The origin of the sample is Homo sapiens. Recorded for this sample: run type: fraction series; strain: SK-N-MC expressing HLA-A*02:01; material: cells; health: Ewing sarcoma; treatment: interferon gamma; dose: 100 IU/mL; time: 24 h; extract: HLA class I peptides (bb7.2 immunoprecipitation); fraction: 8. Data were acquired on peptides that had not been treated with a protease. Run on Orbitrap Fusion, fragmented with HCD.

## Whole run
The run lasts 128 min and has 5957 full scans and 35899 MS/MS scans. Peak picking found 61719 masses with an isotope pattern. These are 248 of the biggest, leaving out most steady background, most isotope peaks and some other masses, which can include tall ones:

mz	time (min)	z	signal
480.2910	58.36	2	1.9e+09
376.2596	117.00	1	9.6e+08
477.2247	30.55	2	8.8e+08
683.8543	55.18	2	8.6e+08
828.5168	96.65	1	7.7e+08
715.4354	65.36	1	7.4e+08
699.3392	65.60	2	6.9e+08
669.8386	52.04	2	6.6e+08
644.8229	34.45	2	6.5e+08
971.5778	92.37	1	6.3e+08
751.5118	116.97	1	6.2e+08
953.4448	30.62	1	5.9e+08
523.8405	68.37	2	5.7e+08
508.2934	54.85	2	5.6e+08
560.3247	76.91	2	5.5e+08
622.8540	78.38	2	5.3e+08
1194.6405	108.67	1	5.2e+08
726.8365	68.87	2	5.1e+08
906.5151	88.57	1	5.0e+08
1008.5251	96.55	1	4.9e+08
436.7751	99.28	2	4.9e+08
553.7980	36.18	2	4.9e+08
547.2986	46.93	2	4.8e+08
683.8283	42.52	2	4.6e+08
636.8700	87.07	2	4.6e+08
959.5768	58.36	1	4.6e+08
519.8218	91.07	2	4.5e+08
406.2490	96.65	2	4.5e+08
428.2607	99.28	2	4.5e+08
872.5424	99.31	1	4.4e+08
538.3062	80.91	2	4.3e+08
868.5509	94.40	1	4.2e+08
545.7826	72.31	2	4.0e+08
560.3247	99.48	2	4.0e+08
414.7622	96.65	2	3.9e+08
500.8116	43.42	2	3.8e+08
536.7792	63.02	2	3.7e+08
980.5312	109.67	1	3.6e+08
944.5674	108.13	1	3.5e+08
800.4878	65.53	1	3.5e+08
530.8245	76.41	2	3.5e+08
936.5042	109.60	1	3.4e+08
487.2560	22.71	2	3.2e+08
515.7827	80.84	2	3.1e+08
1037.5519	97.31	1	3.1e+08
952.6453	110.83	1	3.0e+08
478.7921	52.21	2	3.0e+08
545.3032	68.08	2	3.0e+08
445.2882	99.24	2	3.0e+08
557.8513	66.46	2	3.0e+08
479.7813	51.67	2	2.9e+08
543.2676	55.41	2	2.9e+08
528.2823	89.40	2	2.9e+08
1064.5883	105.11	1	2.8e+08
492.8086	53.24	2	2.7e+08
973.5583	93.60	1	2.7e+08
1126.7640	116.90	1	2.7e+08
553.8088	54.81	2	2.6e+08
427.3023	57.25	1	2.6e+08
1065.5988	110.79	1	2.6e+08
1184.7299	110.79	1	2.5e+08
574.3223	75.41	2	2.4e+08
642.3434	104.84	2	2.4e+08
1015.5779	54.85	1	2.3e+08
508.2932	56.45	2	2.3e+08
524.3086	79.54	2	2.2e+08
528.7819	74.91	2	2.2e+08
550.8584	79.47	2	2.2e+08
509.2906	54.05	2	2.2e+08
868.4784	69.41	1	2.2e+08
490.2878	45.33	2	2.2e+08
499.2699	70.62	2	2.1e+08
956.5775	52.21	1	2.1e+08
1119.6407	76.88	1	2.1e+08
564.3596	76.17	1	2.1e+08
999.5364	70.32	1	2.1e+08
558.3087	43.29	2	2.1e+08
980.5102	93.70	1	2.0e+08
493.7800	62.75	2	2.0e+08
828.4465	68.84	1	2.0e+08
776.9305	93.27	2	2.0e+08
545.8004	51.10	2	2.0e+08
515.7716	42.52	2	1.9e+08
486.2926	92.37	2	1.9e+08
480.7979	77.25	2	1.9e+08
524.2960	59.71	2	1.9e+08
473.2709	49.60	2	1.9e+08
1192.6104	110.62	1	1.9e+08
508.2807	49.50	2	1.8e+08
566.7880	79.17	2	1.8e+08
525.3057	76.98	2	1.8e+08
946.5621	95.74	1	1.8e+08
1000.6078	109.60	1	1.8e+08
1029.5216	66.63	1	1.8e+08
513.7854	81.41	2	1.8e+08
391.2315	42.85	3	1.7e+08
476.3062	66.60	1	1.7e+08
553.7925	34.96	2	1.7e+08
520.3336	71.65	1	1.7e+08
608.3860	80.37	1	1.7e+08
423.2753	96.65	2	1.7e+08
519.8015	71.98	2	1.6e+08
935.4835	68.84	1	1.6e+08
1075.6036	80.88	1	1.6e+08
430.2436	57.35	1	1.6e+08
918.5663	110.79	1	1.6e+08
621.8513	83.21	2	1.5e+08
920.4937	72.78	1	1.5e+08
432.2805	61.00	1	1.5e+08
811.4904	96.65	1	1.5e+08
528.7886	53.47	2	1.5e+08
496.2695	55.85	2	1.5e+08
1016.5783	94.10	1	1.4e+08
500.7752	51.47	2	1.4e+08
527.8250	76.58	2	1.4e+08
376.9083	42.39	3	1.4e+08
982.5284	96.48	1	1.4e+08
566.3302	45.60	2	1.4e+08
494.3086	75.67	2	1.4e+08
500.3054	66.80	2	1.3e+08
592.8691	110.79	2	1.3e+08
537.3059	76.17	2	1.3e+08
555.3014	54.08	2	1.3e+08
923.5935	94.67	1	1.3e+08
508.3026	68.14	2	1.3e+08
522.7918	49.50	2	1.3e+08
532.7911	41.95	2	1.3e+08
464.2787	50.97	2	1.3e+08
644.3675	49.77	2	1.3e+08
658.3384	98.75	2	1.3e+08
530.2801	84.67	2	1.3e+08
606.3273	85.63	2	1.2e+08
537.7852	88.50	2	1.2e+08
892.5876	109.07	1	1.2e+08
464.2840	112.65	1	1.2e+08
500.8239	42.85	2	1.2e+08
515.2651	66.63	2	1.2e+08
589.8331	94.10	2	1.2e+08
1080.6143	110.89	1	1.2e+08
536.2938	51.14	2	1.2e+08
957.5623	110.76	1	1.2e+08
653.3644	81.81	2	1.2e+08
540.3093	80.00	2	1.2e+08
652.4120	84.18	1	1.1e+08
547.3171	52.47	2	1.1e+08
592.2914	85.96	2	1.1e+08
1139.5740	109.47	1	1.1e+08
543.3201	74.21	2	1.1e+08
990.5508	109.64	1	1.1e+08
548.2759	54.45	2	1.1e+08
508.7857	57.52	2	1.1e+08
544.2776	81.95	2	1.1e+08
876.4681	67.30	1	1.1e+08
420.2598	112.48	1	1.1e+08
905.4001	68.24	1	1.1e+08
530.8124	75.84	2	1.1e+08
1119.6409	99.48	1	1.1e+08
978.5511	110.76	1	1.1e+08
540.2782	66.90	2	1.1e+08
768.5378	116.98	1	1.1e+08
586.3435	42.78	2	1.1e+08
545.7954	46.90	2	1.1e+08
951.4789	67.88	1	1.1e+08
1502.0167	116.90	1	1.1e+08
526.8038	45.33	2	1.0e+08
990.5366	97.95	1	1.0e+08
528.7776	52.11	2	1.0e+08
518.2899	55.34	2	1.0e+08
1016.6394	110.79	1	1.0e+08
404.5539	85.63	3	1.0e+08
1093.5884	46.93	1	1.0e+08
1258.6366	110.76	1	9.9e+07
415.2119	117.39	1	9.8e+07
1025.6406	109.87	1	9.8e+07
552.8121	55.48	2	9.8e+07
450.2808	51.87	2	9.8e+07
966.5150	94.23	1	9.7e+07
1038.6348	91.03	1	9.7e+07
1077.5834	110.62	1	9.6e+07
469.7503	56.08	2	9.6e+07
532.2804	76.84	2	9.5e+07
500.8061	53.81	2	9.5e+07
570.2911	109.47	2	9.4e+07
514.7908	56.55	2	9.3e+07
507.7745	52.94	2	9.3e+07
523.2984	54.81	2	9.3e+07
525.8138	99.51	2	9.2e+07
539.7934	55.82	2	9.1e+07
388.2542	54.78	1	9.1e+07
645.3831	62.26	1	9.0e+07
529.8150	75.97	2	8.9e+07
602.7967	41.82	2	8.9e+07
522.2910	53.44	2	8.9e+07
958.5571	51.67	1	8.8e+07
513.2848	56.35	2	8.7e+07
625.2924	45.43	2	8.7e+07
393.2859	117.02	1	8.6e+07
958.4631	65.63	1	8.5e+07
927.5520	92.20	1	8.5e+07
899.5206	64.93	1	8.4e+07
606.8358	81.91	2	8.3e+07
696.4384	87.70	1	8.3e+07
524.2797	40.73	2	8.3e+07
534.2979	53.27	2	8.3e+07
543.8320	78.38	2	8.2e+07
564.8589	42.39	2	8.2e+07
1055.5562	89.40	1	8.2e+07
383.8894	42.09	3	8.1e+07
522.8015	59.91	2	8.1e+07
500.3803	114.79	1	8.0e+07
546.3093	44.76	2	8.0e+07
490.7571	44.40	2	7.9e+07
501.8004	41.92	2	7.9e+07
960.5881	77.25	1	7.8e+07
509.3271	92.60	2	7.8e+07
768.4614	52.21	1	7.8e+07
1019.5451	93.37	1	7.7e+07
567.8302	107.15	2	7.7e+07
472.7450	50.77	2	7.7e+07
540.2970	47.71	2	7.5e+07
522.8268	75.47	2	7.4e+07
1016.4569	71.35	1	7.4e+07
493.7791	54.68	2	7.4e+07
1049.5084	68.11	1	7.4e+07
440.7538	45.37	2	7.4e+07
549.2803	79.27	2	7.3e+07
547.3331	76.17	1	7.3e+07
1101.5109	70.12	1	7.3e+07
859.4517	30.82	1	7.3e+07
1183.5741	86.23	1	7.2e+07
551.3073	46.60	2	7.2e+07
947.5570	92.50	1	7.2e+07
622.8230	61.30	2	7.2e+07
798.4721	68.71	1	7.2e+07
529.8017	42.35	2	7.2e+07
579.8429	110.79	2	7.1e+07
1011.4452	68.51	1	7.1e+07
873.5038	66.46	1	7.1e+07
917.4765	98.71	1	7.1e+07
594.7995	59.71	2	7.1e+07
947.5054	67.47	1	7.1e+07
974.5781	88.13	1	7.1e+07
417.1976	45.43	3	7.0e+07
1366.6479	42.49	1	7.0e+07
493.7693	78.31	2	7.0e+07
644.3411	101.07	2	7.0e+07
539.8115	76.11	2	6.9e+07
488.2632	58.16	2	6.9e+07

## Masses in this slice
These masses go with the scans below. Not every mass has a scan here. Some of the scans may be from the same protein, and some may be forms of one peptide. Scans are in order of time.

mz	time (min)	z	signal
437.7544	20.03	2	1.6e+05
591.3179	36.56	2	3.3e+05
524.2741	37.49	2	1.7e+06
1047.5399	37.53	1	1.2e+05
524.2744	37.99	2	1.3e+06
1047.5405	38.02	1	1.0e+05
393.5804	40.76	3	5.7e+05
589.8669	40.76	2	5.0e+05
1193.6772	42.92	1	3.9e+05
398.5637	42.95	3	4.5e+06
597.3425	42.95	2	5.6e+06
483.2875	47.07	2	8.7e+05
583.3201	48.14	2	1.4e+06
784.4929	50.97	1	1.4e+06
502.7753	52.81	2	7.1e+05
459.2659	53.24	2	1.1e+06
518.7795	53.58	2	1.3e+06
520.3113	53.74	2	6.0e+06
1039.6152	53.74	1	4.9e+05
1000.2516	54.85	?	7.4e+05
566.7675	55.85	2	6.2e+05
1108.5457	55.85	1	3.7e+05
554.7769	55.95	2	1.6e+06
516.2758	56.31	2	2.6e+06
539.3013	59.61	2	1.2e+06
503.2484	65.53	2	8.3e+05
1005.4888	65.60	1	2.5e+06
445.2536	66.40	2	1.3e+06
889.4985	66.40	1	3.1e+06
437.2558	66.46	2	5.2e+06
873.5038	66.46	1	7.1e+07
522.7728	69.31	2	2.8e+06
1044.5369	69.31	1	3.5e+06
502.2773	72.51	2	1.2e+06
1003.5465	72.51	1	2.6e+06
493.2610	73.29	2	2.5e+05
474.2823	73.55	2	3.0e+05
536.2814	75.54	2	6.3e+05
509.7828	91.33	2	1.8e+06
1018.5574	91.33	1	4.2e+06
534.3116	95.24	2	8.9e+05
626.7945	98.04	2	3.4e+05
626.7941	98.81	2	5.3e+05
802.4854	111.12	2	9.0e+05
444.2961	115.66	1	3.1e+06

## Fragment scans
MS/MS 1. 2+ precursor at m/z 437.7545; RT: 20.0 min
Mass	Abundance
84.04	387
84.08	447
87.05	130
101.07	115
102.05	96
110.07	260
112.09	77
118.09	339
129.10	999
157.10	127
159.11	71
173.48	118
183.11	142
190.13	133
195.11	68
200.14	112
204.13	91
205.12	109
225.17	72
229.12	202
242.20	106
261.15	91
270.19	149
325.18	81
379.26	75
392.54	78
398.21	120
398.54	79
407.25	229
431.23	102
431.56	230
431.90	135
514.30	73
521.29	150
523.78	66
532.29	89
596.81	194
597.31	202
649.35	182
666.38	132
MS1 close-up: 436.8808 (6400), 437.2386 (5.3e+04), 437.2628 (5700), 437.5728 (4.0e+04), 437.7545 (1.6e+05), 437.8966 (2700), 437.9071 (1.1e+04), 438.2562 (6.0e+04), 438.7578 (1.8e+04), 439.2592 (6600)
Annotated peaks: 118.09 (y1 +V), 205.12 (y2 +S), 157.10 (b2 +GV), 129.10 (a2), 200.14 (a3), 84.08 (immonium K-NH3)
Match: GVAKDAKSV (50%)

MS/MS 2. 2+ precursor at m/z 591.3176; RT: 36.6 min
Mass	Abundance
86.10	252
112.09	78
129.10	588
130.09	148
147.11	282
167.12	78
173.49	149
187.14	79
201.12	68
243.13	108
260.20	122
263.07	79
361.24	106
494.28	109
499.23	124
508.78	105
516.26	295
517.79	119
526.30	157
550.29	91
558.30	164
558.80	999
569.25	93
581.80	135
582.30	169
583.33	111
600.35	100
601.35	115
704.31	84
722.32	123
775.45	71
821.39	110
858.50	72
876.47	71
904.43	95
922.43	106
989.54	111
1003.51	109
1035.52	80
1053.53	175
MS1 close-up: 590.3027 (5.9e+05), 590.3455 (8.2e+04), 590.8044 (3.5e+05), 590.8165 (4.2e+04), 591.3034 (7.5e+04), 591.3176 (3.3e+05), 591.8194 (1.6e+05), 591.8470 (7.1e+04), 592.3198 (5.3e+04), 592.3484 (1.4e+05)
Annotated peaks: 147.11 (y1 +K), 260.20 (y2 +I), 361.24 (y3 +T), 775.45 (y7), 1053.53 (y9 +MM(+15.99)), 722.32 (b6), 821.39 (b7 +V), 922.43 (b8 +T), 1035.52 (b9 +I), 129.10 (y1-H2O), 130.09 (y1-NH3), 989.54 (y9-CH4SO), 704.31 (b6-H2O), 904.43 (b8-H2O), 86.10 (immonium L/I)
Match: KMM(+15.99)DVTVTIK (80%); KM(+15.99)MDVTVTIK (20%)
The doubt is over which residue is modified.

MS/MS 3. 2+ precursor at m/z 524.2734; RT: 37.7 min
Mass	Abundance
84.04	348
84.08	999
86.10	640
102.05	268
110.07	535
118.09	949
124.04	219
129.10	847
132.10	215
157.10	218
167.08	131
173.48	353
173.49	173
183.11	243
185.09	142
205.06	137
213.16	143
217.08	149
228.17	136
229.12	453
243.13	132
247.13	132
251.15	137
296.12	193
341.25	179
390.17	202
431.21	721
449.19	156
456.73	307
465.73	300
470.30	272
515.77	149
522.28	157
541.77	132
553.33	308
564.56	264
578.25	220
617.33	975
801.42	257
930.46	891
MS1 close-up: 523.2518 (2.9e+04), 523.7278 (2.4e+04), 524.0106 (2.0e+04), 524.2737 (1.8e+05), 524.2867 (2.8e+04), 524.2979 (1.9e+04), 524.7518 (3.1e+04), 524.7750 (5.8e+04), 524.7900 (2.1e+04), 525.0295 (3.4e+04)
Annotated peaks: 118.09 (y1 +V), 247.13 (y2 +E), 431.21 (y4 +PS), 578.25 (y5 +M(+15.99)), 228.17 (b2 +KV), 341.25 (b3 +L), 470.30 (b4 +E), 617.33 (b5 +M(+15.99)), 801.42 (b7 +PS), 930.46 (b8 +E), 465.73 (b8^2), 229.12 (y2-H2O), 553.33 (b5-CH4SO), 456.73 (b8-H2O^2), 157.10 (PS-CO internal), 167.08 (PS-H2O internal), 185.09 (PS internal), 213.16 (VL internal), 217.08 (SE internal), 243.13 (LE internal), 390.17 (LEM(+15.99) internal), 84.04 (immonium E-H2O), 84.08 (immonium K-NH3), 86.10 (immonium L/I), 102.05 (immonium E)
Match: KVLEM(+15.99)PSEV (99%)

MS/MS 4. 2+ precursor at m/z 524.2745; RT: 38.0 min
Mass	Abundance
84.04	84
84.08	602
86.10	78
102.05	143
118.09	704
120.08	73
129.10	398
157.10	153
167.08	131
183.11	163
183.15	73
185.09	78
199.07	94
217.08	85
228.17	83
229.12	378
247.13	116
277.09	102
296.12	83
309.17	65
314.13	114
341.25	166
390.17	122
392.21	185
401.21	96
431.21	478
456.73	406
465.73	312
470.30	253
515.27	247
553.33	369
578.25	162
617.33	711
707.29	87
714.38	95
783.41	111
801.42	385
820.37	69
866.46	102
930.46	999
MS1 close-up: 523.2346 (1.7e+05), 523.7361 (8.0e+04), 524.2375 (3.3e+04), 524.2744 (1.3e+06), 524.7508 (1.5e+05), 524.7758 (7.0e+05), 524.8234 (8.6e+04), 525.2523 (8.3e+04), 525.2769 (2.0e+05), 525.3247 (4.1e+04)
The same precursor as scan 3 and at about the same time. Shared peaks include scan 3's b5, b7, b8, b8^2, y1, y2, y4 and y5.
Annotated peaks: 118.09 (y1 +V), 247.13 (y2 +E), 431.21 (y4 +PS), 578.25 (y5 +M(+15.99)), 707.29 (y6 +E), 820.37 (y7 +L), 228.17 (b2 +KV), 341.25 (b3 +L), 470.30 (b4 +E), 617.33 (b5 +M(+15.99)), 309.17 (b5^2), 714.38 (b6 +P), 801.42 (b7 +S), 401.21 (b7^2), 930.46 (b8 +E), 465.73 (b8^2), 229.12 (y2-H2O), 553.33 (b5-CH4SO), 783.41 (b7-H2O), 392.21 (b7-H2O^2), 866.46 (b8-CH4SO), 456.73 (b8-H2O^2), 515.27 (precursor-H2O^2), 157.10 (PS-CO internal), 167.08 (PS-H2O internal), 185.09 (PS internal), 199.07 (SE-H2O internal), 217.08 (SE internal), 277.09 (EM(+15.99) internal), 296.12 (PSE-H2O internal), 314.13 (PSE internal), 390.17 (LEM(+15.99) internal), 84.04 (immonium E-H2O), 84.08 (immonium K-NH3), 86.10 (immonium L/I), 102.05 (immonium E)
Match: KVLEM(+15.99)PSEV (99%)

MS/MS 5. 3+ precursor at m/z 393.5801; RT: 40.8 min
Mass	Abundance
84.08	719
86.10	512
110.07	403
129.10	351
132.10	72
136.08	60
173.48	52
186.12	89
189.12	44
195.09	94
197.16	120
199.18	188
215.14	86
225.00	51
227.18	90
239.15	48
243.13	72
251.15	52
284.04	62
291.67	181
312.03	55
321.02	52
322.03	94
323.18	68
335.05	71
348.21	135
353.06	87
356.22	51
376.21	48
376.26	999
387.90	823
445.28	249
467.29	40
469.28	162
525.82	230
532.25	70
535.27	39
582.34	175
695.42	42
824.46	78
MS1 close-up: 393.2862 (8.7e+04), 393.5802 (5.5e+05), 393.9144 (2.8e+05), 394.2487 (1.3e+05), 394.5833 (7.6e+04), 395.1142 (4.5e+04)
Annotated peaks: 132.10 (y1 +L), 189.12 (y2 +G), 445.28 (y5 +GKA), 582.34 (y6 +H), 291.67 (y6^2), 695.42 (y7 +I), 348.21 (y7^2), 824.46 (y8 +E), 469.28 (y9^2 +I), 525.82 (y10^2 +L), 467.29 (b4-NH3), 387.90 (precursor-NH3^3), 186.12 (GK internal), 195.09 (HG internal), 199.18 (LI-CO internal), 215.14 (IE-CO internal), 227.18 (LI internal), 243.13 (IE internal), 251.15 (IH internal), 323.18 (HGK internal), 356.22 (LIE internal), 84.08 (immonium K-NH3), 86.10 (immonium L/I), 110.07 (immonium H)
Match: KLIEIHGKAGL (99%)

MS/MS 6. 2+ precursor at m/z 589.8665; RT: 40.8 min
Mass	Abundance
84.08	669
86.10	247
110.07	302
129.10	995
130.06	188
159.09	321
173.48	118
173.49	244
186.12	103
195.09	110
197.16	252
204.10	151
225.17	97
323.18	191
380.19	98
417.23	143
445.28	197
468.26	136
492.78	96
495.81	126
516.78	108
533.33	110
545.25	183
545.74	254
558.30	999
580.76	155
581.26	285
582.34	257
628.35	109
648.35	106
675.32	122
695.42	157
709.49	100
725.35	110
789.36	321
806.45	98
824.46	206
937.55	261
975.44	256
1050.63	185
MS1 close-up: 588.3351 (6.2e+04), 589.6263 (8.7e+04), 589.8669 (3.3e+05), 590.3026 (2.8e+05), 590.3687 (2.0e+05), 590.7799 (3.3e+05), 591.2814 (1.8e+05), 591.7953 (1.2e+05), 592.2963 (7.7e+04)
The same neutral mass as scan 5, in a different charge state and at about the same time. Recurring here: that scan's y5, y6, y7 and y8.
Annotated peaks: 445.28 (y5), 582.34 (y6 +H), 695.42 (y7 +I), 824.46 (y8 +E), 937.55 (y9 +I), 1050.63 (y10 +L), 495.81 (b9^2), 806.45 (y8-H2O), 323.18 (HGK internal), 380.19 (EIH internal), 84.08 (immonium K-NH3), 86.10 (immonium L/I), 110.07 (immonium H)
Match: KLIEIHGKAGL (99%)
Probably co-isolated: RLM(+15.99)EENWNA (2+), giving 204.10 (y2), 417.23 (b3), 675.32 (b5), 789.36 (b6), 975.44 (b7)

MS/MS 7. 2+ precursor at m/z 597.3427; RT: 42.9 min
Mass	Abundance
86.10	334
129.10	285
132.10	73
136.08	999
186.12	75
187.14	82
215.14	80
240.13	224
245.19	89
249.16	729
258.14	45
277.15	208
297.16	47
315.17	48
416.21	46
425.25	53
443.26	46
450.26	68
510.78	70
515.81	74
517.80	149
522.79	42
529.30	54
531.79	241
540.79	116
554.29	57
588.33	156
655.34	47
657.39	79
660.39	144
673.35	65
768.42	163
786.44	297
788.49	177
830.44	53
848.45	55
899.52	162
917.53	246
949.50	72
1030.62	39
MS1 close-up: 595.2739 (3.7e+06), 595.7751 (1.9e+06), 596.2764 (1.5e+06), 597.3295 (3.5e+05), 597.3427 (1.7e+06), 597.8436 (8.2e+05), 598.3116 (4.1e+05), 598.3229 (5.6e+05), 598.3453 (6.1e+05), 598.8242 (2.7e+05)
Annotated peaks: 132.10 (y1 +L), 245.19 (y2 +L), 660.39 (y6), 788.49 (y7 +K), 917.53 (y8 +E), 1030.62 (y9 +L), 515.81 (y9^2), 277.15 (b2 +YL), 848.45 (b7), 949.50 (b8 +T), 531.79 (b9^2 +L), 899.52 (y8-H2O), 450.26 (y8-H2O^2), 830.44 (b7-H2O), 416.21 (b7-NH3^2), 522.79 (b9-H2O^2), 249.16 (a2), 186.12 (KG internal), 187.14 (TL-CO internal), 215.14 (TL internal), 240.13 (EK-H2O internal), 258.14 (EK internal), 297.16 (EKG-H2O internal), 315.17 (EKG internal), 443.26 (EKGK internal), 86.10 (immonium L/I), 136.08 (immonium Y)
Match: YLEKGKETLL (99%)

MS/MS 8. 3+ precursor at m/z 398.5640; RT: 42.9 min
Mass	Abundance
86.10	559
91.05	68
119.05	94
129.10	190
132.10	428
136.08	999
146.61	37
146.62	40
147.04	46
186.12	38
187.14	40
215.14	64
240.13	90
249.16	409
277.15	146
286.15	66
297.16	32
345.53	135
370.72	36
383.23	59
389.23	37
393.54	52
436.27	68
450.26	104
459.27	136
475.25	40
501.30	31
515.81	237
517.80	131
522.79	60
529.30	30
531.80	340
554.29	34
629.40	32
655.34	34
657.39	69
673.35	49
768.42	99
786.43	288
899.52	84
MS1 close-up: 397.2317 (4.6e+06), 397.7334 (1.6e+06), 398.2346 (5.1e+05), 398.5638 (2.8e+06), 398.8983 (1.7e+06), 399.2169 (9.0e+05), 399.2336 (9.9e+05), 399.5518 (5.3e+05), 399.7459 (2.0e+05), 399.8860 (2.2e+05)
The same neutral mass as scan 7, at another charge and at about the same time. Shared peaks include scan 7's b2, b9^2, y1 and y9^2.
Annotated peaks: 132.10 (y1 +L), 459.27 (y8^2), 515.81 (y9^2 +L), 277.15 (b2 +YL), 475.25 (b8^2), 531.80 (b9^2 +L), 899.52 (y8-H2O), 450.26 (y8-H2O^2), 522.79 (b9-H2O^2), 249.16 (a2), 186.12 (KG internal), 187.14 (TL-CO internal), 215.14 (TL internal), 86.10 (immonium L/I), 136.08 (immonium Y)
Match: YLEKGKETLL (90%)

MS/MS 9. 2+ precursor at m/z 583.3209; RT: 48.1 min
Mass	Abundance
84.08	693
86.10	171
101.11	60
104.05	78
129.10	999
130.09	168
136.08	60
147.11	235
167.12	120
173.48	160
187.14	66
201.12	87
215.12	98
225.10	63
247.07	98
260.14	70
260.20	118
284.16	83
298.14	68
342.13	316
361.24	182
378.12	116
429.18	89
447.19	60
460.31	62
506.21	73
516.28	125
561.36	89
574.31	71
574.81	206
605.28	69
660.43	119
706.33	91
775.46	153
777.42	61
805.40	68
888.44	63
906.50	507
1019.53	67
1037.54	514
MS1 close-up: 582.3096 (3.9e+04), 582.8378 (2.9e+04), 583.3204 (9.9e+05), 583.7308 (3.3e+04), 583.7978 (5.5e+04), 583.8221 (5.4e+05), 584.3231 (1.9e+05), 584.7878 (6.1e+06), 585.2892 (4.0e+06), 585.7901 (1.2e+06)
Annotated peaks: 147.11 (y1 +K), 260.20 (y2 +I), 361.24 (y3 +T), 460.31 (y4 +V), 561.36 (y5 +T), 660.43 (y6 +V), 775.46 (y7 +D), 906.50 (y8 +M), 1037.54 (y9 +M), 260.14 (b2 +KM), 506.21 (b4 +MD), 605.28 (b5 +V), 706.33 (b6 +T), 805.40 (b7 +V), 1019.53 (b9 +TI), 129.10 (y1-H2O), 130.09 (y1-NH3), 888.44 (b8-H2O), 101.11 (a1), 574.31 (precursor-H2O^2), 574.81 (precursor-NH3^2), 201.12 (VT internal), 247.07 (MD internal), 378.12 (MMD internal), 447.19 (MDVT internal), 84.08 (immonium K-NH3), 86.10 (immonium L/I), 104.05 (immonium M)
Match: KMMDVTVTIK (99%)

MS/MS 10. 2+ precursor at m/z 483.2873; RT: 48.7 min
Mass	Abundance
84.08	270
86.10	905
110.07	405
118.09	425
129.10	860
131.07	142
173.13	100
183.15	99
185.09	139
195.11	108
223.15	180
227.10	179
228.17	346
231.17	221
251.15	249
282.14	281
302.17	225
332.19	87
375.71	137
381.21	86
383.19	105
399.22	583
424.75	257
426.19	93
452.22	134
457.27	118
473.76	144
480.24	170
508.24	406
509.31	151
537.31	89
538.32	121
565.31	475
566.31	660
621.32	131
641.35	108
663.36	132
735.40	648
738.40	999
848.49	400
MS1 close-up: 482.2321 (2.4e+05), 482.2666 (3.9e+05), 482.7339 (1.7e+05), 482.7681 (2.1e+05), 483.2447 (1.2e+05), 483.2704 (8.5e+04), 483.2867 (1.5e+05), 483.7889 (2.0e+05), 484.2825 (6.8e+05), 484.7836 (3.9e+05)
Annotated peaks: 118.09 (y1 +V), 231.17 (y2 +L), 457.27 (y4 +PE), 641.35 (y6 +PS), 738.40 (y7 +P), 228.17 (b2 +KV), 509.31 (b5 +PPS), 735.40 (b7 +PE), 848.49 (b8 +L), 424.75 (b8^2), 185.09 (PS internal), 195.11 (PP internal), 227.10 (PE internal), 282.14 (PPS internal), 381.21 (VPPS internal), 508.24 (PPSPE internal), 621.32 (PPSPEL internal), 84.08 (immonium K-NH3), 86.10 (immonium L/I)
Match: KVPPSPELV (99%)
Probably co-isolated: HLSNIPPSV (2+), giving 251.15 (b2), 302.17 (y3), 399.22 (y4), 452.22 (b4), 565.31 (b5)

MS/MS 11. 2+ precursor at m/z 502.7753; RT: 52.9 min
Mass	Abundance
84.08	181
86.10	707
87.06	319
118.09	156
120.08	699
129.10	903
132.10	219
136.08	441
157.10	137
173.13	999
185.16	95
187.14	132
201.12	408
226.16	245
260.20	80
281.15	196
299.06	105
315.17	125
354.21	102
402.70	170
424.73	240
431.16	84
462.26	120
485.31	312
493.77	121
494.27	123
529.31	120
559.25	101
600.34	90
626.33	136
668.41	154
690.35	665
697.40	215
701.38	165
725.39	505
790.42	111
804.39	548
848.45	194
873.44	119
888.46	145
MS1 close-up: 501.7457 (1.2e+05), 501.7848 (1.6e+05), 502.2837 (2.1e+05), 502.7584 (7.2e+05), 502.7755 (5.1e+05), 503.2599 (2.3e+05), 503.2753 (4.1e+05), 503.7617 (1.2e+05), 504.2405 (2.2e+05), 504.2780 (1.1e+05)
Annotated peaks: 132.10 (y1 +I), 485.31 (y4 +PKQ), 600.34 (y5 +D), 701.38 (y6 +T), 848.45 (y7 +F), 424.73 (y7^2), 157.10 (b2 +GV), 873.44 (b8), 129.10 (a2), 493.77 (precursor-H2O^2), 354.21 (PKQ internal), 84.08 (immonium K-NH3), 86.10 (immonium L/I), 120.08 (immonium F), 494.27 (precursor-H2O^2+i)
Match: GVFTDPKQI (99%)

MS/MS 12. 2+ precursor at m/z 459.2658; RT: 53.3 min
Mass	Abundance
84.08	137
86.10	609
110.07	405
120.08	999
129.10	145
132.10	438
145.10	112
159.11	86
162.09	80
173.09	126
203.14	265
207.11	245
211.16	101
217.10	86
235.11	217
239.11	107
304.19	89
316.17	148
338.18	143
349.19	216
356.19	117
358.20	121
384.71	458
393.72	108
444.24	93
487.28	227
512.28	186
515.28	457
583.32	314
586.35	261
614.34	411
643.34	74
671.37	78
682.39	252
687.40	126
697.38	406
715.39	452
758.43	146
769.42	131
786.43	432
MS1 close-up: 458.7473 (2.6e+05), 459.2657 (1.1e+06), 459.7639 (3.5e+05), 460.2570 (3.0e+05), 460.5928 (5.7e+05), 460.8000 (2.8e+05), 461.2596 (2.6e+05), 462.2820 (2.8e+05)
Annotated peaks: 132.10 (y1 +L), 203.14 (y2 +A), 304.19 (y3 +T), 444.24 (b4), 515.28 (b5 +A), 614.34 (b6 +V), 715.39 (b7 +T), 358.20 (b7^2), 786.43 (b8 +A), 393.72 (b8^2), 697.38 (b7-H2O), 349.19 (b7-H2O^2), 384.71 (b8-H2O^2), 487.28 (a5), 586.35 (a6), 687.40 (a7), 758.43 (a8), 145.10 (TA-CO internal), 173.09 (TA internal), 86.10 (immonium L/I)
Match: RVMGAVTAL (99%)
Probably co-isolated: FSVAGVHTV (2+), giving 235.11 (b2), 356.19 (y3), 512.28 (y5), 583.32 (y6), 682.39 (y7), 769.42 (y8)

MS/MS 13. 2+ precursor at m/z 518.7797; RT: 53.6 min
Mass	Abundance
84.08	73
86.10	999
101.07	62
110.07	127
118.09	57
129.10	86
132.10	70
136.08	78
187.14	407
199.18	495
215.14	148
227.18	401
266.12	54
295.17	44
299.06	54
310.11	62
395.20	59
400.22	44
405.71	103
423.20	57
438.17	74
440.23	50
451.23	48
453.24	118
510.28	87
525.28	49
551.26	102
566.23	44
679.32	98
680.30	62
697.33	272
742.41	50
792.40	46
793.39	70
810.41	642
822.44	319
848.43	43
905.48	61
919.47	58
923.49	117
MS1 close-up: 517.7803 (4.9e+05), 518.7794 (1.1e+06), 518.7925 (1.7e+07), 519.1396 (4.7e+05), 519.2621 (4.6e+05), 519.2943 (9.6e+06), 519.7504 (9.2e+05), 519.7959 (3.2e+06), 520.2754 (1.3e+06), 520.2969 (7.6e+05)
Annotated peaks: 118.09 (y1 +V), 848.43 (b7), 919.47 (b8 +A), 451.23 (b8-H2O^2), 84.08 (immonium K-NH3), 86.10 (immonium L/I)
Match: KMISTWTAV (25%); KLYPNMTAV (20%)
More than one sequence is compatible with the scan.
Probably co-isolated: ILIGDHQQL (2+), giving 132.10 (y1), 227.18 (b2), 525.28 (y4), 697.33 (y6), 810.41 (y7), 905.48 (b8), 923.49 (y8)

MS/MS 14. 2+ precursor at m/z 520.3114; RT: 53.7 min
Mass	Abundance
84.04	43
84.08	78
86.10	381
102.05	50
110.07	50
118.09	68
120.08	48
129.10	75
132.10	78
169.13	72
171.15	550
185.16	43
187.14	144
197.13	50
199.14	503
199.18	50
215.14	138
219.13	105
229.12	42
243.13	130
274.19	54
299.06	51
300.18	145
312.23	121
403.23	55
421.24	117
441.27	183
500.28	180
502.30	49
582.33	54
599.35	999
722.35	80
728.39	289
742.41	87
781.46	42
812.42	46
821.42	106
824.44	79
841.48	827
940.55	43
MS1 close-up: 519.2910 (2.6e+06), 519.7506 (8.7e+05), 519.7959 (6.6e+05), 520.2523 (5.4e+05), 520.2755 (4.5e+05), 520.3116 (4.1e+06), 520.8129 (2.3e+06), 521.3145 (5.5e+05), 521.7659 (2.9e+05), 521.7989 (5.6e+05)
Annotated peaks: 118.09 (y1 +V), 274.19 (y2 +R), 403.23 (y3 +E), 502.30 (y4 +V), 599.35 (y5 +P), 300.18 (y5^2), 728.39 (y6 +E), 841.48 (y7 +L), 421.24 (y7^2), 940.55 (y8 +V), 199.14 (b2 +VV), 312.23 (b3 +L), 441.27 (b4 +E), 582.33 (y5-NH3), 171.15 (a2), 169.13 (PV-CO internal), 197.13 (PV internal), 215.14 (LE-CO internal), 229.12 (VE internal), 243.13 (LE internal), 84.04 (immonium E-H2O), 86.10 (immonium L/I), 102.05 (immonium E)
Match: VVLEPVERV (99%)

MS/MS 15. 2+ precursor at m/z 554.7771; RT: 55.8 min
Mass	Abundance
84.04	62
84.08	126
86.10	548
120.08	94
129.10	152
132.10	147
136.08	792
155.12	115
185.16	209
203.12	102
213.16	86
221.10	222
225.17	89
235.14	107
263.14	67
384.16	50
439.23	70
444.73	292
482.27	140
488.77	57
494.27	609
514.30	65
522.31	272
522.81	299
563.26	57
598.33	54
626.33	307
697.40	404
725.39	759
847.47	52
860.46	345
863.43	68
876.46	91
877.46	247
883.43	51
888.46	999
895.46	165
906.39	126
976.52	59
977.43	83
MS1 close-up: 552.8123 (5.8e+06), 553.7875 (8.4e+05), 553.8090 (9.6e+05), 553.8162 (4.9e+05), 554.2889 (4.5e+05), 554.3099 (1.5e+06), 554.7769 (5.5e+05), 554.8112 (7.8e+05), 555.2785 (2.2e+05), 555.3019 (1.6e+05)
Annotated peaks: 221.10 (y2 +VC), 384.16 (y3 +Y), 482.27 (b4), 626.33 (b6 +SG), 725.39 (b7 +V), 888.46 (b8 +Y), 444.73 (b8^2), 494.27 (b9^2 +V), 598.33 (a6), 697.40 (a7), 860.46 (a8), 235.14 (VY-CO internal), 263.14 (VY internal), 86.10 (immonium L/I), 136.08 (immonium Y)
Match: RLPDSGVYVC (99%)

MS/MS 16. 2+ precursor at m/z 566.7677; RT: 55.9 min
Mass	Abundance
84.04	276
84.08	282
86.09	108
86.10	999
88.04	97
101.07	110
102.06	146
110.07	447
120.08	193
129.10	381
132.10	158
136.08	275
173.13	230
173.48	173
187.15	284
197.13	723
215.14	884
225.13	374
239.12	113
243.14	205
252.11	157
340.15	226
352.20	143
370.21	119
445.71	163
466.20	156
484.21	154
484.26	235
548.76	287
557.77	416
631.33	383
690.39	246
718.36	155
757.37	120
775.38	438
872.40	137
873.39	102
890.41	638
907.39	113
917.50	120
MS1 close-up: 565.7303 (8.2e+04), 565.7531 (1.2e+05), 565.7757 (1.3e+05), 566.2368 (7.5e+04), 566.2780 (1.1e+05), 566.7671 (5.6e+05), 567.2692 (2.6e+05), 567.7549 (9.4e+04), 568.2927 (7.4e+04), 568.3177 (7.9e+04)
Annotated peaks: 132.10 (y1 +L), 370.21 (y3 +HT), 484.26 (y4 +N), 631.33 (y5 +F), 718.36 (y6 +S), 775.38 (y7 +G), 890.41 (y8 +D), 445.71 (y8^2), 243.14 (b2 +EL), 352.20 (y3-H2O), 757.37 (y7-H2O), 872.40 (y8-H2O), 873.39 (y8-NH3), 225.13 (b2-H2O), 340.15 (b3-H2O), 484.21 (b5-H2O), 102.06 (a1), 215.14 (a2), 557.77 (precursor-H2O^2), 239.12 (HT internal), 252.11 (NH internal), 84.04 (immonium E-H2O), 86.10 (immonium L/I), 88.04 (immonium D), 110.07 (immonium H), 120.08 (immonium F)
Match: ELDGSFNHTL (99%)

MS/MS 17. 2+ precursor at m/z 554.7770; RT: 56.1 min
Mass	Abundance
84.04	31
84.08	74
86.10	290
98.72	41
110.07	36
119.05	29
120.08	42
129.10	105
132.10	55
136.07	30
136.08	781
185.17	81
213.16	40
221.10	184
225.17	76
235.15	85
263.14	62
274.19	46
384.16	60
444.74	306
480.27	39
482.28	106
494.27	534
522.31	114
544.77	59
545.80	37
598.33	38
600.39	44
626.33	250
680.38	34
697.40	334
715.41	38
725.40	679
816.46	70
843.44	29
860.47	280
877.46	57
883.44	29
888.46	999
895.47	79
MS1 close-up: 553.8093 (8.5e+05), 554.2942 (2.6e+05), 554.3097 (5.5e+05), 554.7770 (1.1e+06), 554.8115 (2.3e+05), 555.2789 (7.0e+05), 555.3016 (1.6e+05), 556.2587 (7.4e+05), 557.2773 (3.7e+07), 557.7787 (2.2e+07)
The same precursor as scan 15 and at about the same time. The peaks in common include scan 15's b4, b6, b7, b8, b8^2, b9^2, y2 and y3.
Annotated peaks: 221.10 (y2 +VC), 384.16 (y3 +Y), 482.28 (b4), 626.33 (b6 +SG), 725.40 (b7 +V), 888.46 (b8 +Y), 444.74 (b8^2), 494.27 (b9^2 +V), 598.33 (a6), 697.40 (a7), 860.47 (a8), 235.15 (VY-CO internal), 263.14 (VY internal), 86.10 (immonium L/I), 136.08 (immonium Y)
Match: RLPDSGVYVC (99%)

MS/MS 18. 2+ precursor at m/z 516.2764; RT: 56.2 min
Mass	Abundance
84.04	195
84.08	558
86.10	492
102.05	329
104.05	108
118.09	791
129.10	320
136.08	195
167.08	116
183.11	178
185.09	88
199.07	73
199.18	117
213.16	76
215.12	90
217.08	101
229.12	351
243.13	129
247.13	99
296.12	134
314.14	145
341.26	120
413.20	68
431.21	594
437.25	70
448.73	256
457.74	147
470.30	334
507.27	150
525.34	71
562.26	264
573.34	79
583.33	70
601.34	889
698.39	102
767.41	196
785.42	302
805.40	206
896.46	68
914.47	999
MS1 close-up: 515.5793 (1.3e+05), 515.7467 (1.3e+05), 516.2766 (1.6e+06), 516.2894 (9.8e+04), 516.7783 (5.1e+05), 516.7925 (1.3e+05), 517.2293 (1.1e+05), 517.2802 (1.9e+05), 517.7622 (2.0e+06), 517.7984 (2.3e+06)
Relative to scan 3, this peptide measures about 15.99 Da lighter. The peaks in common include scan 3's b3, b4, y1, y2 and y4. Shifted by that mass, divided by the ion's charge: that scan's b5 to 601.34, b7 to 785.42, b8 to 914.47, b8^2 to 457.74, y5 to 562.26.
Annotated peaks: 118.09 (y1 +V), 247.13 (y2 +E), 431.21 (y4 +PS), 562.26 (y5 +M), 341.26 (b3 +KVL), 470.30 (b4 +E), 601.34 (b5 +M), 698.39 (b6 +P), 785.42 (b7 +S), 914.47 (b8 +E), 457.74 (b8^2), 229.12 (y2-H2O), 413.20 (y4-H2O), 583.33 (b5-H2O), 767.41 (b7-H2O), 896.46 (b8-H2O), 448.73 (b8-H2O^2), 573.34 (a5), 507.27 (precursor-H2O^2), 167.08 (PS-H2O internal), 185.09 (PS internal), 199.07 (SE-H2O internal), 213.16 (VL internal), 217.08 (SE internal), 243.13 (LE internal), 296.12 (PSE-H2O internal), 314.14 (PSE internal), 84.04 (immonium E-H2O), 84.08 (immonium K-NH3), 86.10 (immonium L/I), 102.05 (immonium E), 104.05 (immonium M)
Match: KVLEMPSEV (99%)

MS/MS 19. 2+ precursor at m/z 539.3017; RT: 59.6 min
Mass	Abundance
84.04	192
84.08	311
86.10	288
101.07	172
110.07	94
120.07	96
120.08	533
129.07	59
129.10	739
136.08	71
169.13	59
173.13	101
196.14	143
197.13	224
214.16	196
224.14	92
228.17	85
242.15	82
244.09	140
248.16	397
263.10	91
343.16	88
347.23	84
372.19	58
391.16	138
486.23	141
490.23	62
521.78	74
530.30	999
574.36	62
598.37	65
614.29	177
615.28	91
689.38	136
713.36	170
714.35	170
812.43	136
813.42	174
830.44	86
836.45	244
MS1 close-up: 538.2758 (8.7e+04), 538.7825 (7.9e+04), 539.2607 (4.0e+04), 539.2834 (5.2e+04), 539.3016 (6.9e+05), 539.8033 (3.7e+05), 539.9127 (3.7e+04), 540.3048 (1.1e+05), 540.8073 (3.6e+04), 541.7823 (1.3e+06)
Annotated peaks: 120.07 (y1 +T), 248.16 (y2 +K), 347.23 (y3 +V), 574.36 (y5 +QV), 689.38 (y6 +D), 836.45 (y7 +F), 242.15 (b2 +QL), 830.44 (b7), 224.14 (b2-H2O), 372.19 (b3-NH3), 486.23 (b4-H2O), 614.29 (b5-H2O), 615.28 (b5-NH3), 713.36 (b6-H2O), 714.35 (b6-NH3), 812.43 (b7-H2O), 813.42 (b7-NH3), 101.07 (a1), 214.16 (a2), 530.30 (precursor-H2O^2), 228.17 (VK internal), 244.09 (DQ internal), 263.10 (FD internal), 343.16 (DQV internal), 391.16 (FDQ internal), 490.23 (FDQV internal), 84.04 (immonium Q-NH3), 84.08 (immonium K-NH3), 86.10 (immonium L/I), 120.08 (immonium F)
Match: QLFDQVVKT (99%)

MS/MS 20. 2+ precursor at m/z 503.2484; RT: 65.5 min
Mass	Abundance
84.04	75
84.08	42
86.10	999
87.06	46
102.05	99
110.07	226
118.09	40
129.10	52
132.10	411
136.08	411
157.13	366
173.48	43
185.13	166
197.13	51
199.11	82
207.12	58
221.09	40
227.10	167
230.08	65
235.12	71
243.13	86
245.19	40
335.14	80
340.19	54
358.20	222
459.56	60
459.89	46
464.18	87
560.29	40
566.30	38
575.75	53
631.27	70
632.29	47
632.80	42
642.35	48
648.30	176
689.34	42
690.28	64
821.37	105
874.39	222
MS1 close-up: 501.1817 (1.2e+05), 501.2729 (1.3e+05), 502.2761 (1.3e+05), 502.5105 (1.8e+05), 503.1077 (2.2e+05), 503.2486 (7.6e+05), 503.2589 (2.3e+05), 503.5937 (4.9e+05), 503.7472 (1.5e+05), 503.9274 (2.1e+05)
Annotated peaks: 132.10 (y1 +I), 358.20 (y3 +PE), 821.37 (y7), 185.13 (b2 +AI), 648.30 (b6), 874.39 (b8 +PE), 243.13 (y2-H2O), 340.19 (y3-H2O), 631.27 (b6-NH3), 157.13 (a2), 199.11 (EP-CO internal), 221.09 (YG internal), 227.10 (EP internal), 335.14 (YGN internal), 464.18 (YGNE internal), 84.04 (immonium E-H2O), 86.10 (immonium L/I), 87.06 (immonium N), 102.05 (immonium E), 136.08 (immonium Y)
Match: AIYGNEPEI (90%)

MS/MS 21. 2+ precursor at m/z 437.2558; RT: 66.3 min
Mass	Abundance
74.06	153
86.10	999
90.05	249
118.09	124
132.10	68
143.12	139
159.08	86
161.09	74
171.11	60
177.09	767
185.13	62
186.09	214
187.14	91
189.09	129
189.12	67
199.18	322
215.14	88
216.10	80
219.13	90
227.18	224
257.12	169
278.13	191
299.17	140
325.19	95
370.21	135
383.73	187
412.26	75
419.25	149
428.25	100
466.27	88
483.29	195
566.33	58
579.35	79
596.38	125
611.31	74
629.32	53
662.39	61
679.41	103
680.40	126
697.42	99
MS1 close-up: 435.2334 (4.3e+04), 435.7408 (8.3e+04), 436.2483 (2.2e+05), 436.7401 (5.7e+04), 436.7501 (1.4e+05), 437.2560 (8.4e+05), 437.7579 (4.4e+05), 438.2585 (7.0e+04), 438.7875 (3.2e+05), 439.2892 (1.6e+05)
Annotated peaks: 90.05 (y1 +A), 177.09 (y2 +S), 278.13 (y3 +T), 227.18 (b2 +LL), 412.26 (b4 +AN), 483.29 (b5 +A), 596.38 (b6 +L), 697.42 (b7 +T), 159.08 (y2-H2O), 629.32 (y7-H2O), 466.27 (b5-NH3), 579.35 (b6-NH3), 679.41 (b7-H2O), 680.40 (b7-NH3), 199.18 (a2), 428.25 (precursor-H2O^2), 161.09 (TS-CO internal), 185.13 (LA internal), 186.09 (AN internal), 187.14 (LT-CO internal), 189.09 (TS internal), 215.14 (LT internal), 257.12 (ANA internal), 299.17 (LAN internal), 370.21 (LANA internal), 74.06 (immonium T), 86.10 (immonium L/I)
Match: LLANALTSA (98%)

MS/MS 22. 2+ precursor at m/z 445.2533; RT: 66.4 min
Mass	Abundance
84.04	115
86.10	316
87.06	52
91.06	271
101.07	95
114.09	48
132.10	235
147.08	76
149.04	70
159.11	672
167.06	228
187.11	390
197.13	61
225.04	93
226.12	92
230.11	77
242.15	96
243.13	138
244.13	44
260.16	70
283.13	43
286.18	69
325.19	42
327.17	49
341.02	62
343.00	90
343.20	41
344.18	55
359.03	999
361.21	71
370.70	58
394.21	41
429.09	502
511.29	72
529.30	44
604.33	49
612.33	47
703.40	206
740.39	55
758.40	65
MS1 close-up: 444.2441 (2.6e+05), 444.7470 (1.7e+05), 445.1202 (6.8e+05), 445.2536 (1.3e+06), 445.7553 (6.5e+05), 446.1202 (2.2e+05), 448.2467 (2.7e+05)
Annotated peaks: 132.10 (y1 +L), 260.16 (y2 +Q), 361.21 (y3 +T), 604.33 (y6 +GSV), 703.40 (y7 +V), 187.11 (b2 +SV), 286.18 (b3 +V), 343.20 (b4 +G), 529.30 (b6 +SV), 758.40 (b8 +TQ), 114.09 (y1-H2O), 242.15 (y2-H2O), 243.13 (y2-NH3), 344.18 (y3-NH3), 325.19 (b4-H2O), 511.29 (b6-H2O), 612.33 (b7-H2O), 740.39 (b8-H2O), 159.11 (a2), 226.12 (VGS-H2O internal), 230.11 (TQ internal), 244.13 (VGS internal), 84.04 (immonium Q-NH3), 86.10 (immonium L/I), 101.07 (immonium Q)
Match: SVVGSVTQL (99%)

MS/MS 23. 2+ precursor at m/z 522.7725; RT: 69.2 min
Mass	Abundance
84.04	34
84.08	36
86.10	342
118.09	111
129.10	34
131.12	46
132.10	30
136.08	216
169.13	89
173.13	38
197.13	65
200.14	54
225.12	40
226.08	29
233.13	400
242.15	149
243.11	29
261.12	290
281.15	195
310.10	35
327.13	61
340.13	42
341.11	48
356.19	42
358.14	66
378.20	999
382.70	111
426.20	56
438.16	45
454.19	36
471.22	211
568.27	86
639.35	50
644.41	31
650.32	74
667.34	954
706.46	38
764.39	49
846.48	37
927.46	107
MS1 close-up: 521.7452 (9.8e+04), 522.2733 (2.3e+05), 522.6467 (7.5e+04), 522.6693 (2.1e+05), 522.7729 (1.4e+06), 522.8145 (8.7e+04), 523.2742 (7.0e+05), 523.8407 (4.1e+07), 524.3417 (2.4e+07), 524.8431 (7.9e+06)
Annotated peaks: 118.09 (y1 +V), 281.15 (y2 +Y), 378.20 (y3 +P), 242.15 (b2 +IQ), 356.19 (b3 +N), 471.22 (b4 +D), 568.27 (b5 +P), 667.34 (b6 +V), 764.39 (b7 +P), 927.46 (b8 +Y), 225.12 (b2-NH3), 454.19 (b4-NH3), 650.32 (b6-NH3), 639.35 (a6), 169.13 (PV-CO internal), 197.13 (PV internal), 233.13 (PY-CO internal), 243.11 (QN internal), 261.12 (PY internal), 327.13 (NDP internal), 358.14 (QND internal), 426.20 (NDPV internal), 84.04 (immonium Q-NH3), 86.10 (immonium L/I), 136.08 (immonium Y)
Match: IQNDPVPYV (99%)

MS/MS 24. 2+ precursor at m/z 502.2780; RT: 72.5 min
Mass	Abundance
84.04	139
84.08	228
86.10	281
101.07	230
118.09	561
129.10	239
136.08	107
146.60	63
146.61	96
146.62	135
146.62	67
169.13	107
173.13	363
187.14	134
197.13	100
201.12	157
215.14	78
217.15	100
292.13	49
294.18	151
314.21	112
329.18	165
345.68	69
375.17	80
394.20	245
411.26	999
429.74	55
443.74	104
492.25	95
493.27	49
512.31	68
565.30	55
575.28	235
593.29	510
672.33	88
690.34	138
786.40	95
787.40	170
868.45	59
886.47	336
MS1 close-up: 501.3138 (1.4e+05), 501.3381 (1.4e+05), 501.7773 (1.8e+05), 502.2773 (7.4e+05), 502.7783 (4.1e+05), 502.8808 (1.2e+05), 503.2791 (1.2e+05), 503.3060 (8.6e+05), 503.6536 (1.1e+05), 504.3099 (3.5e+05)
Annotated peaks: 118.09 (y1 +V), 217.15 (y2 +V), 314.21 (y3 +P), 411.26 (y4 +P), 512.31 (y5 +T), 201.12 (b2 +SL), 329.18 (b3 +Q), 492.25 (b4 +Y), 593.29 (b5 +T), 690.34 (b6 +P), 787.40 (b7 +P), 886.47 (b8 +V), 575.28 (b5-H2O), 672.33 (b6-H2O), 868.45 (b8-H2O), 173.13 (a2), 565.30 (a5), 493.27 (precursor-H2O^2), 169.13 (PV-CO internal), 197.13 (PV internal), 292.13 (QY internal), 294.18 (PPV internal), 84.04 (immonium Q-NH3), 86.10 (immonium L/I), 101.07 (immonium Q), 136.08 (immonium Y)
Match: SLQYTPPVV (99%)

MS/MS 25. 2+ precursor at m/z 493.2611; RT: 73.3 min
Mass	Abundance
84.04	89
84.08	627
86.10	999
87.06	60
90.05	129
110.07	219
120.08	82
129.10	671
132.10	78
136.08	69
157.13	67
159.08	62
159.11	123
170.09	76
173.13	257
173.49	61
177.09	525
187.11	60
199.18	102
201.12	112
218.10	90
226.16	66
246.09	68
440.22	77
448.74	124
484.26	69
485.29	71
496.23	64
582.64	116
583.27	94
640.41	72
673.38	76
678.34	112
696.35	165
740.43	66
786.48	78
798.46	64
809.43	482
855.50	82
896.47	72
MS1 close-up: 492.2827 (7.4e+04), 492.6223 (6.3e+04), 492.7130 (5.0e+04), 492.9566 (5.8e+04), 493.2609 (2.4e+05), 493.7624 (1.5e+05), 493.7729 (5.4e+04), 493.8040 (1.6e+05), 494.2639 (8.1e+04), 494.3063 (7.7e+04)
Annotated peaks: 90.05 (y1 +A), 177.09 (y2 +S), 740.43 (y7), 246.09 (b2 +NM), 496.23 (b4 +LH), 583.27 (b5 +S), 696.35 (b6 +L), 809.43 (b7 +L), 896.47 (b8 +S), 448.74 (b8^2), 159.08 (y2-H2O), 678.34 (b6-H2O), 440.22 (b8-NH3^2), 87.06 (a1), 218.10 (a2), 484.26 (precursor-H2O^2), 173.13 (SL-CO internal), 201.12 (SL internal), 86.10 (immonium L/I), 110.07 (immonium H)
Match: NMLHSLLSA (99%)

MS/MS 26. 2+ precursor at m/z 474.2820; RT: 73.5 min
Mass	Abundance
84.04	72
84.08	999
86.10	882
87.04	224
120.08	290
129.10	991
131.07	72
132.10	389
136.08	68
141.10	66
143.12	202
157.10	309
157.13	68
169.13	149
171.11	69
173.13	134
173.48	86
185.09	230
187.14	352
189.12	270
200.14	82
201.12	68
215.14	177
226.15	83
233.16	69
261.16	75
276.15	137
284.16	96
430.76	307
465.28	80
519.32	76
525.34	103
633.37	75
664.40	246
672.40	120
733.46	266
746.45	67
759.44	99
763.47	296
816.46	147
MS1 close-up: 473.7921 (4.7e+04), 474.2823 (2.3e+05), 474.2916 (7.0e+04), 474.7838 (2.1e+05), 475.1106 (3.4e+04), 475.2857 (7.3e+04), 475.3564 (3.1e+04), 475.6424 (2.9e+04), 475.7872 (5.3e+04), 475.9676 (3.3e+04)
Annotated peaks: 132.10 (y1 +L), 189.12 (y2 +G), 276.15 (y3 +S), 664.40 (y6 +KLF), 763.47 (y7 +V), 430.76 (y8^2 +P), 185.09 (b2 +SP), 284.16 (b3 +V), 525.34 (b5 +KL), 672.40 (b6 +F), 759.44 (b7 +S), 816.46 (b8 +G), 171.11 (y2-H2O), 157.10 (a2), 465.28 (precursor-H2O^2), 233.16 (LF-CO internal), 261.16 (LF internal), 84.08 (immonium K-NH3), 86.10 (immonium L/I), 120.08 (immonium F)
Match: SPVKLFSGL (99%)

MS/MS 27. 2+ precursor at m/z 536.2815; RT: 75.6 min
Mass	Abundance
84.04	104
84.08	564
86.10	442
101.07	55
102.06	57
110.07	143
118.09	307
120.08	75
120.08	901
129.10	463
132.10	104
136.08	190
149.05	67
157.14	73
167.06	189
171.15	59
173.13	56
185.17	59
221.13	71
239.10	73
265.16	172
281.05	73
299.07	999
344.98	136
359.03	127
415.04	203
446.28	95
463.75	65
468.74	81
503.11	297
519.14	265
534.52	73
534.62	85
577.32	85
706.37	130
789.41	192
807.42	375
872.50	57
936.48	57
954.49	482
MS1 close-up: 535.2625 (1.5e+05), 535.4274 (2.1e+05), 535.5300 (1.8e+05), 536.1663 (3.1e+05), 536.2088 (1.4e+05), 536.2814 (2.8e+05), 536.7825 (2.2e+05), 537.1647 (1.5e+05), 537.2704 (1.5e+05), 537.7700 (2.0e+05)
Annotated peaks: 118.09 (y1 +V), 265.16 (y2 +F), 446.28 (b4), 577.32 (b5 +M), 706.37 (b6 +E), 807.42 (b7 +T), 954.49 (b8 +F), 789.41 (b7-H2O), 936.48 (b8-H2O), 468.74 (b8-H2O^2), 84.04 (immonium E-H2O), 84.08 (immonium K-NH3), 102.06 (immonium E), 120.08 (immonium F)
Match: KAFVMETFV (99%)

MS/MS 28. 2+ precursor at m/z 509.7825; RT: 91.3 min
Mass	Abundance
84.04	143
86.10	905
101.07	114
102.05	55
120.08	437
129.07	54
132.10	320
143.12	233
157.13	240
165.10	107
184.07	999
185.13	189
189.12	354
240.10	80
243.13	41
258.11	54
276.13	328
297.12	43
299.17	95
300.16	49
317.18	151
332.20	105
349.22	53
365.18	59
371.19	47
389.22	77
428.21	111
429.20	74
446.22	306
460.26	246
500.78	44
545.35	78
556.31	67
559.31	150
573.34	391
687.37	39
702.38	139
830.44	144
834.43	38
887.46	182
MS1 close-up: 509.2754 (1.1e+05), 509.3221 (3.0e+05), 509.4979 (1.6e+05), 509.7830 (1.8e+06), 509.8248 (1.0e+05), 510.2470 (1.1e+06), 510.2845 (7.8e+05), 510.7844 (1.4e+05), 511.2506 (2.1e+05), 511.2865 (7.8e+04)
Annotated peaks: 132.10 (y1 +I), 189.12 (y2 +G), 317.18 (y3 +Q), 446.22 (y4 +E), 559.31 (y5 +I), 687.37 (y6 +Q), 834.43 (y7 +F), 185.13 (b2 +AL), 332.20 (b3 +F), 460.26 (b4 +Q), 573.34 (b5 +I), 702.38 (b6 +E), 830.44 (b7 +Q), 887.46 (b8 +G), 299.17 (y3-H2O), 300.16 (y3-NH3), 428.21 (y4-H2O), 429.20 (y4-NH3), 556.31 (b5-NH3), 157.13 (a2), 545.35 (a5), 500.78 (precursor-H2O^2), 240.10 (EQ-H2O internal), 243.13 (IE internal), 258.11 (EQ internal), 276.13 (FQ internal), 371.19 (QIE internal), 389.22 (LFQ internal), 84.04 (immonium E-H2O), 86.10 (immonium L/I), 101.07 (immonium Q), 102.05 (immonium E), 120.08 (immonium F)
Match: ALFQIEQGI (99%)

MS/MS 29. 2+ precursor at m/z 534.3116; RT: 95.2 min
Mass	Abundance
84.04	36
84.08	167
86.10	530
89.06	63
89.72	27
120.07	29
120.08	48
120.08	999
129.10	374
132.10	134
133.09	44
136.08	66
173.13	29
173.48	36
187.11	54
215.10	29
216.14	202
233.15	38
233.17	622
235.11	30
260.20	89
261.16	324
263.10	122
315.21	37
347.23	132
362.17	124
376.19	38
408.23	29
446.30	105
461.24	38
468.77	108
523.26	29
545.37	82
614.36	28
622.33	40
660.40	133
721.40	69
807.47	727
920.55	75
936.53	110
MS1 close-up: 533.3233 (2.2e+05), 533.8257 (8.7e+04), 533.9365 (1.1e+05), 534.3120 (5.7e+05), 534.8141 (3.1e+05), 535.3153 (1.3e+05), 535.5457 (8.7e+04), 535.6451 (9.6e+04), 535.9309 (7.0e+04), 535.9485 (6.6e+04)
Annotated peaks: 132.10 (y1 +I), 260.20 (y2 +K), 347.23 (y3 +S), 446.30 (y4 +V), 545.37 (y5 +V), 660.40 (y6 +D), 807.47 (y7 +F), 920.55 (y8 +L), 261.16 (b2 +FL), 408.23 (b3 +F), 523.26 (b4 +D), 622.33 (b5 +V), 721.40 (b6 +V), 936.53 (b8 +SK), 468.77 (b8^2), 233.17 (a2), 187.11 (VS internal), 215.10 (DV internal), 216.14 (SK internal), 235.11 (FD-CO internal), 263.10 (FD internal), 315.21 (VSK internal), 362.17 (FDV internal), 376.19 (LFD internal), 461.24 (FDVV internal), 84.08 (immonium K-NH3), 86.10 (immonium L/I), 120.08 (immonium F)
Match: FLFDVVSKI (99%)

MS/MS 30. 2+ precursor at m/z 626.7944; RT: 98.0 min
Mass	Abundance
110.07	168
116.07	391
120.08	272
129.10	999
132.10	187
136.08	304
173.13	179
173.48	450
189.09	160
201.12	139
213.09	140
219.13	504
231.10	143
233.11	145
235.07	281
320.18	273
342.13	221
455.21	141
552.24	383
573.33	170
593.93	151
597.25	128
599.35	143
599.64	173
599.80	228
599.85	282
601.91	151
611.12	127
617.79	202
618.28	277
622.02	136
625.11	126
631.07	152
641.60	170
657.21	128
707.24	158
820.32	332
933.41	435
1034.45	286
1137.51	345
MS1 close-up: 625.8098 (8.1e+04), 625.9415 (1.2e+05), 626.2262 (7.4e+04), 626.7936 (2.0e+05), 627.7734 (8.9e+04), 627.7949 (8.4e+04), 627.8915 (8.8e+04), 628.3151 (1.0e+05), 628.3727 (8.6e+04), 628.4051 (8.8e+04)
Annotated peaks: 132.10 (y1 +L), 219.13 (y2 +S), 320.18 (y3 +T), 235.07 (b2 +SM(+15.99)), 707.24 (b6), 820.32 (b7 +L), 933.41 (b8 +L), 1034.45 (b9 +T), 201.12 (y2-H2O), 617.79 (precursor-H2O^2), 618.28 (precursor-NH3^2), 342.13 (PDE internal), 455.21 (PDEL internal)
Match: SM(+15.99)MPDELLTSL (95%)

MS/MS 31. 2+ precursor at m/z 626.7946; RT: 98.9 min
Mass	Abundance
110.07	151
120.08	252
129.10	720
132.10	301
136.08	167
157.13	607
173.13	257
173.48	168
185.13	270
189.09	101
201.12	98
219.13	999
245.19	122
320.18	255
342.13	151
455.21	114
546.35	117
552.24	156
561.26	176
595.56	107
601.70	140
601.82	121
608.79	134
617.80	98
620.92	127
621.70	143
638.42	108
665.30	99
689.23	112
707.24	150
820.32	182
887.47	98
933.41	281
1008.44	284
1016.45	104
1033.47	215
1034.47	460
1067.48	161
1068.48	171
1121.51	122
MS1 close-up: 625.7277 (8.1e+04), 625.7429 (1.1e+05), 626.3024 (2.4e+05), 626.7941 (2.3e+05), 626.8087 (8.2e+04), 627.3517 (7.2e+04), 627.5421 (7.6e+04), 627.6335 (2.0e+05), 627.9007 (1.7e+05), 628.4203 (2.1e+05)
The same precursor as scan 30. The peaks in common include that scan's b6, b7, b8, y1, y2 and y3.
Annotated peaks: 132.10 (y1 +L), 219.13 (y2 +S), 320.18 (y3 +T), 546.35 (y5 +LL), 887.47 (y8 +PDE), 707.24 (b6), 820.32 (b7 +L), 933.41 (b8 +L), 201.12 (y2-H2O), 689.23 (b6-H2O), 1016.45 (b9-H2O), 342.13 (PDE internal), 455.21 (PDEL internal)
Match: SM(+15.99)MPDELLTSL (50%); SMM(+15.99)PDELLTSL (45%)
The doubt is over which residue is modified.

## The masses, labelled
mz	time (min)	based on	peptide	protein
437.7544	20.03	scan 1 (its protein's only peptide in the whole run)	GVAKDAKSV (only a guess)	ASXL1, if the peptide is right (rests on one peptide)
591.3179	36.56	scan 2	KMM(+15.99)DVTVTIK (site uncertain)	NOMO1 (or a close relative)
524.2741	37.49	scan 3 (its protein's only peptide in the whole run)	KVLEM(+15.99)PSEV	HMGN2P46 (rests on one peptide)
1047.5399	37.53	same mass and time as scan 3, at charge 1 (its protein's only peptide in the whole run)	KVLEM(+15.99)PSEV	HMGN2P46 (rests on one peptide)
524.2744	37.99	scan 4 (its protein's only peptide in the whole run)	KVLEM(+15.99)PSEV	HMGN2P46 (rests on one peptide)
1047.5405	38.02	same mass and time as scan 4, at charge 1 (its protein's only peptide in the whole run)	KVLEM(+15.99)PSEV	HMGN2P46 (rests on one peptide)
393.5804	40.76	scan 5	KLIEIHGKAGL	NOMO1 (or a close relative)
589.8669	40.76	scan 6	KLIEIHGKAGL	NOMO1 (or a close relative)
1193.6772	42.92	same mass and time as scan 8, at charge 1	YLEKGKETLL	HLA-E
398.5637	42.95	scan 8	YLEKGKETLL	HLA-E
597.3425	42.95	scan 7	YLEKGKETLL	HLA-E
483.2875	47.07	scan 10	KVPPSPELV	SYMPK
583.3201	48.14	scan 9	KMMDVTVTIK	NOMO1 (or a close relative)
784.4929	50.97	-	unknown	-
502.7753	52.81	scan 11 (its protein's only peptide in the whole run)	GVFTDPKQI	TNFAIP6 (rests on one peptide)
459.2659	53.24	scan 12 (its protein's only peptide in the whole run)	RVMGAVTAL	NFKBIL1 (rests on one peptide)
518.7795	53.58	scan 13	KMISTWTAV (only a guess)	-
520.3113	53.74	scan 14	VVLEPVERV	PASK
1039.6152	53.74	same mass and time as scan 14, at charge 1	VVLEPVERV	PASK
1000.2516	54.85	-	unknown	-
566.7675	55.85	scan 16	ELDGSFNHTL	TAF2
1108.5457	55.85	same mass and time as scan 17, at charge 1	RLPDSGVYVC	OBSL1
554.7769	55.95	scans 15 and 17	RLPDSGVYVC	OBSL1
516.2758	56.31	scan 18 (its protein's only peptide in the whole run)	KVLEMPSEV	HMGN2P46 (rests on one peptide)
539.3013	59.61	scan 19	QLFDQVVKT	EZR (or a close relative)
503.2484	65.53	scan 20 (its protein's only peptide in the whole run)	AIYGNEPEI	AKR1A1 (rests on one peptide)
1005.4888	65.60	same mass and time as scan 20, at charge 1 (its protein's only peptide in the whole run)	AIYGNEPEI	AKR1A1 (rests on one peptide)
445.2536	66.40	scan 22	SVVGSVTQL	QSER1
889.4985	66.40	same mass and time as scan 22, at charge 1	SVVGSVTQL	QSER1
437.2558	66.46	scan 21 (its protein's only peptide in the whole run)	LLANALTSA	TMEM33 (rests on one peptide)
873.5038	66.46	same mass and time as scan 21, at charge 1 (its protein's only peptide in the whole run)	LLANALTSA	TMEM33 (rests on one peptide)
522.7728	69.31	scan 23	IQNDPVPYV	TAF2
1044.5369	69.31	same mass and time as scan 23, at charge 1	IQNDPVPYV	TAF2
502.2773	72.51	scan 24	SLQYTPPVV	CCNT1
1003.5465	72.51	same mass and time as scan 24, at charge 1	SLQYTPPVV	CCNT1
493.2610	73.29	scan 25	NMLHSLLSA	CCNT1
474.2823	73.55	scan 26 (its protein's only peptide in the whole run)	SPVKLFSGL	DLGAP5 (rests on one peptide)
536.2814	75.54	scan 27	KAFVMETFV	TMEM147
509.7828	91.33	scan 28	ALFQIEQGI	BAZ1A
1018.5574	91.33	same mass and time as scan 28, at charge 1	ALFQIEQGI	BAZ1A
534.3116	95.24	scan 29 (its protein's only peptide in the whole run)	FLFDVVSKI	RRAGC (or a close relative) (rests on one peptide)
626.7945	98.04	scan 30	SM(+15.99)MPDELLTSL	CASP8AP2
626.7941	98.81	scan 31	SM(+15.99)MPDELLTSL (site uncertain)	CASP8AP2
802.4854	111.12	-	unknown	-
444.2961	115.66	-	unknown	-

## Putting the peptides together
- Scans 2, 5, 6 and 9: 2 peptides of BOS complex subunit NOMO1 (NOMO1, Q15155). These scans cover residues 676-685 and 791-801 of its 1222 residues. Each could also come from a close relative.
- Scans 16 and 23: 2 peptides of Transcription initiation factor TFIID subunit 2 (TAF2, Q6P1X5). These scans cover residues 570-579 and 914-922 of its 1199 residues.
- Scans 24 and 25: 2 peptides of Cyclin-T1 (CCNT1, O60563). These scans cover residues 188-196 and 662-670 of its 726 residues.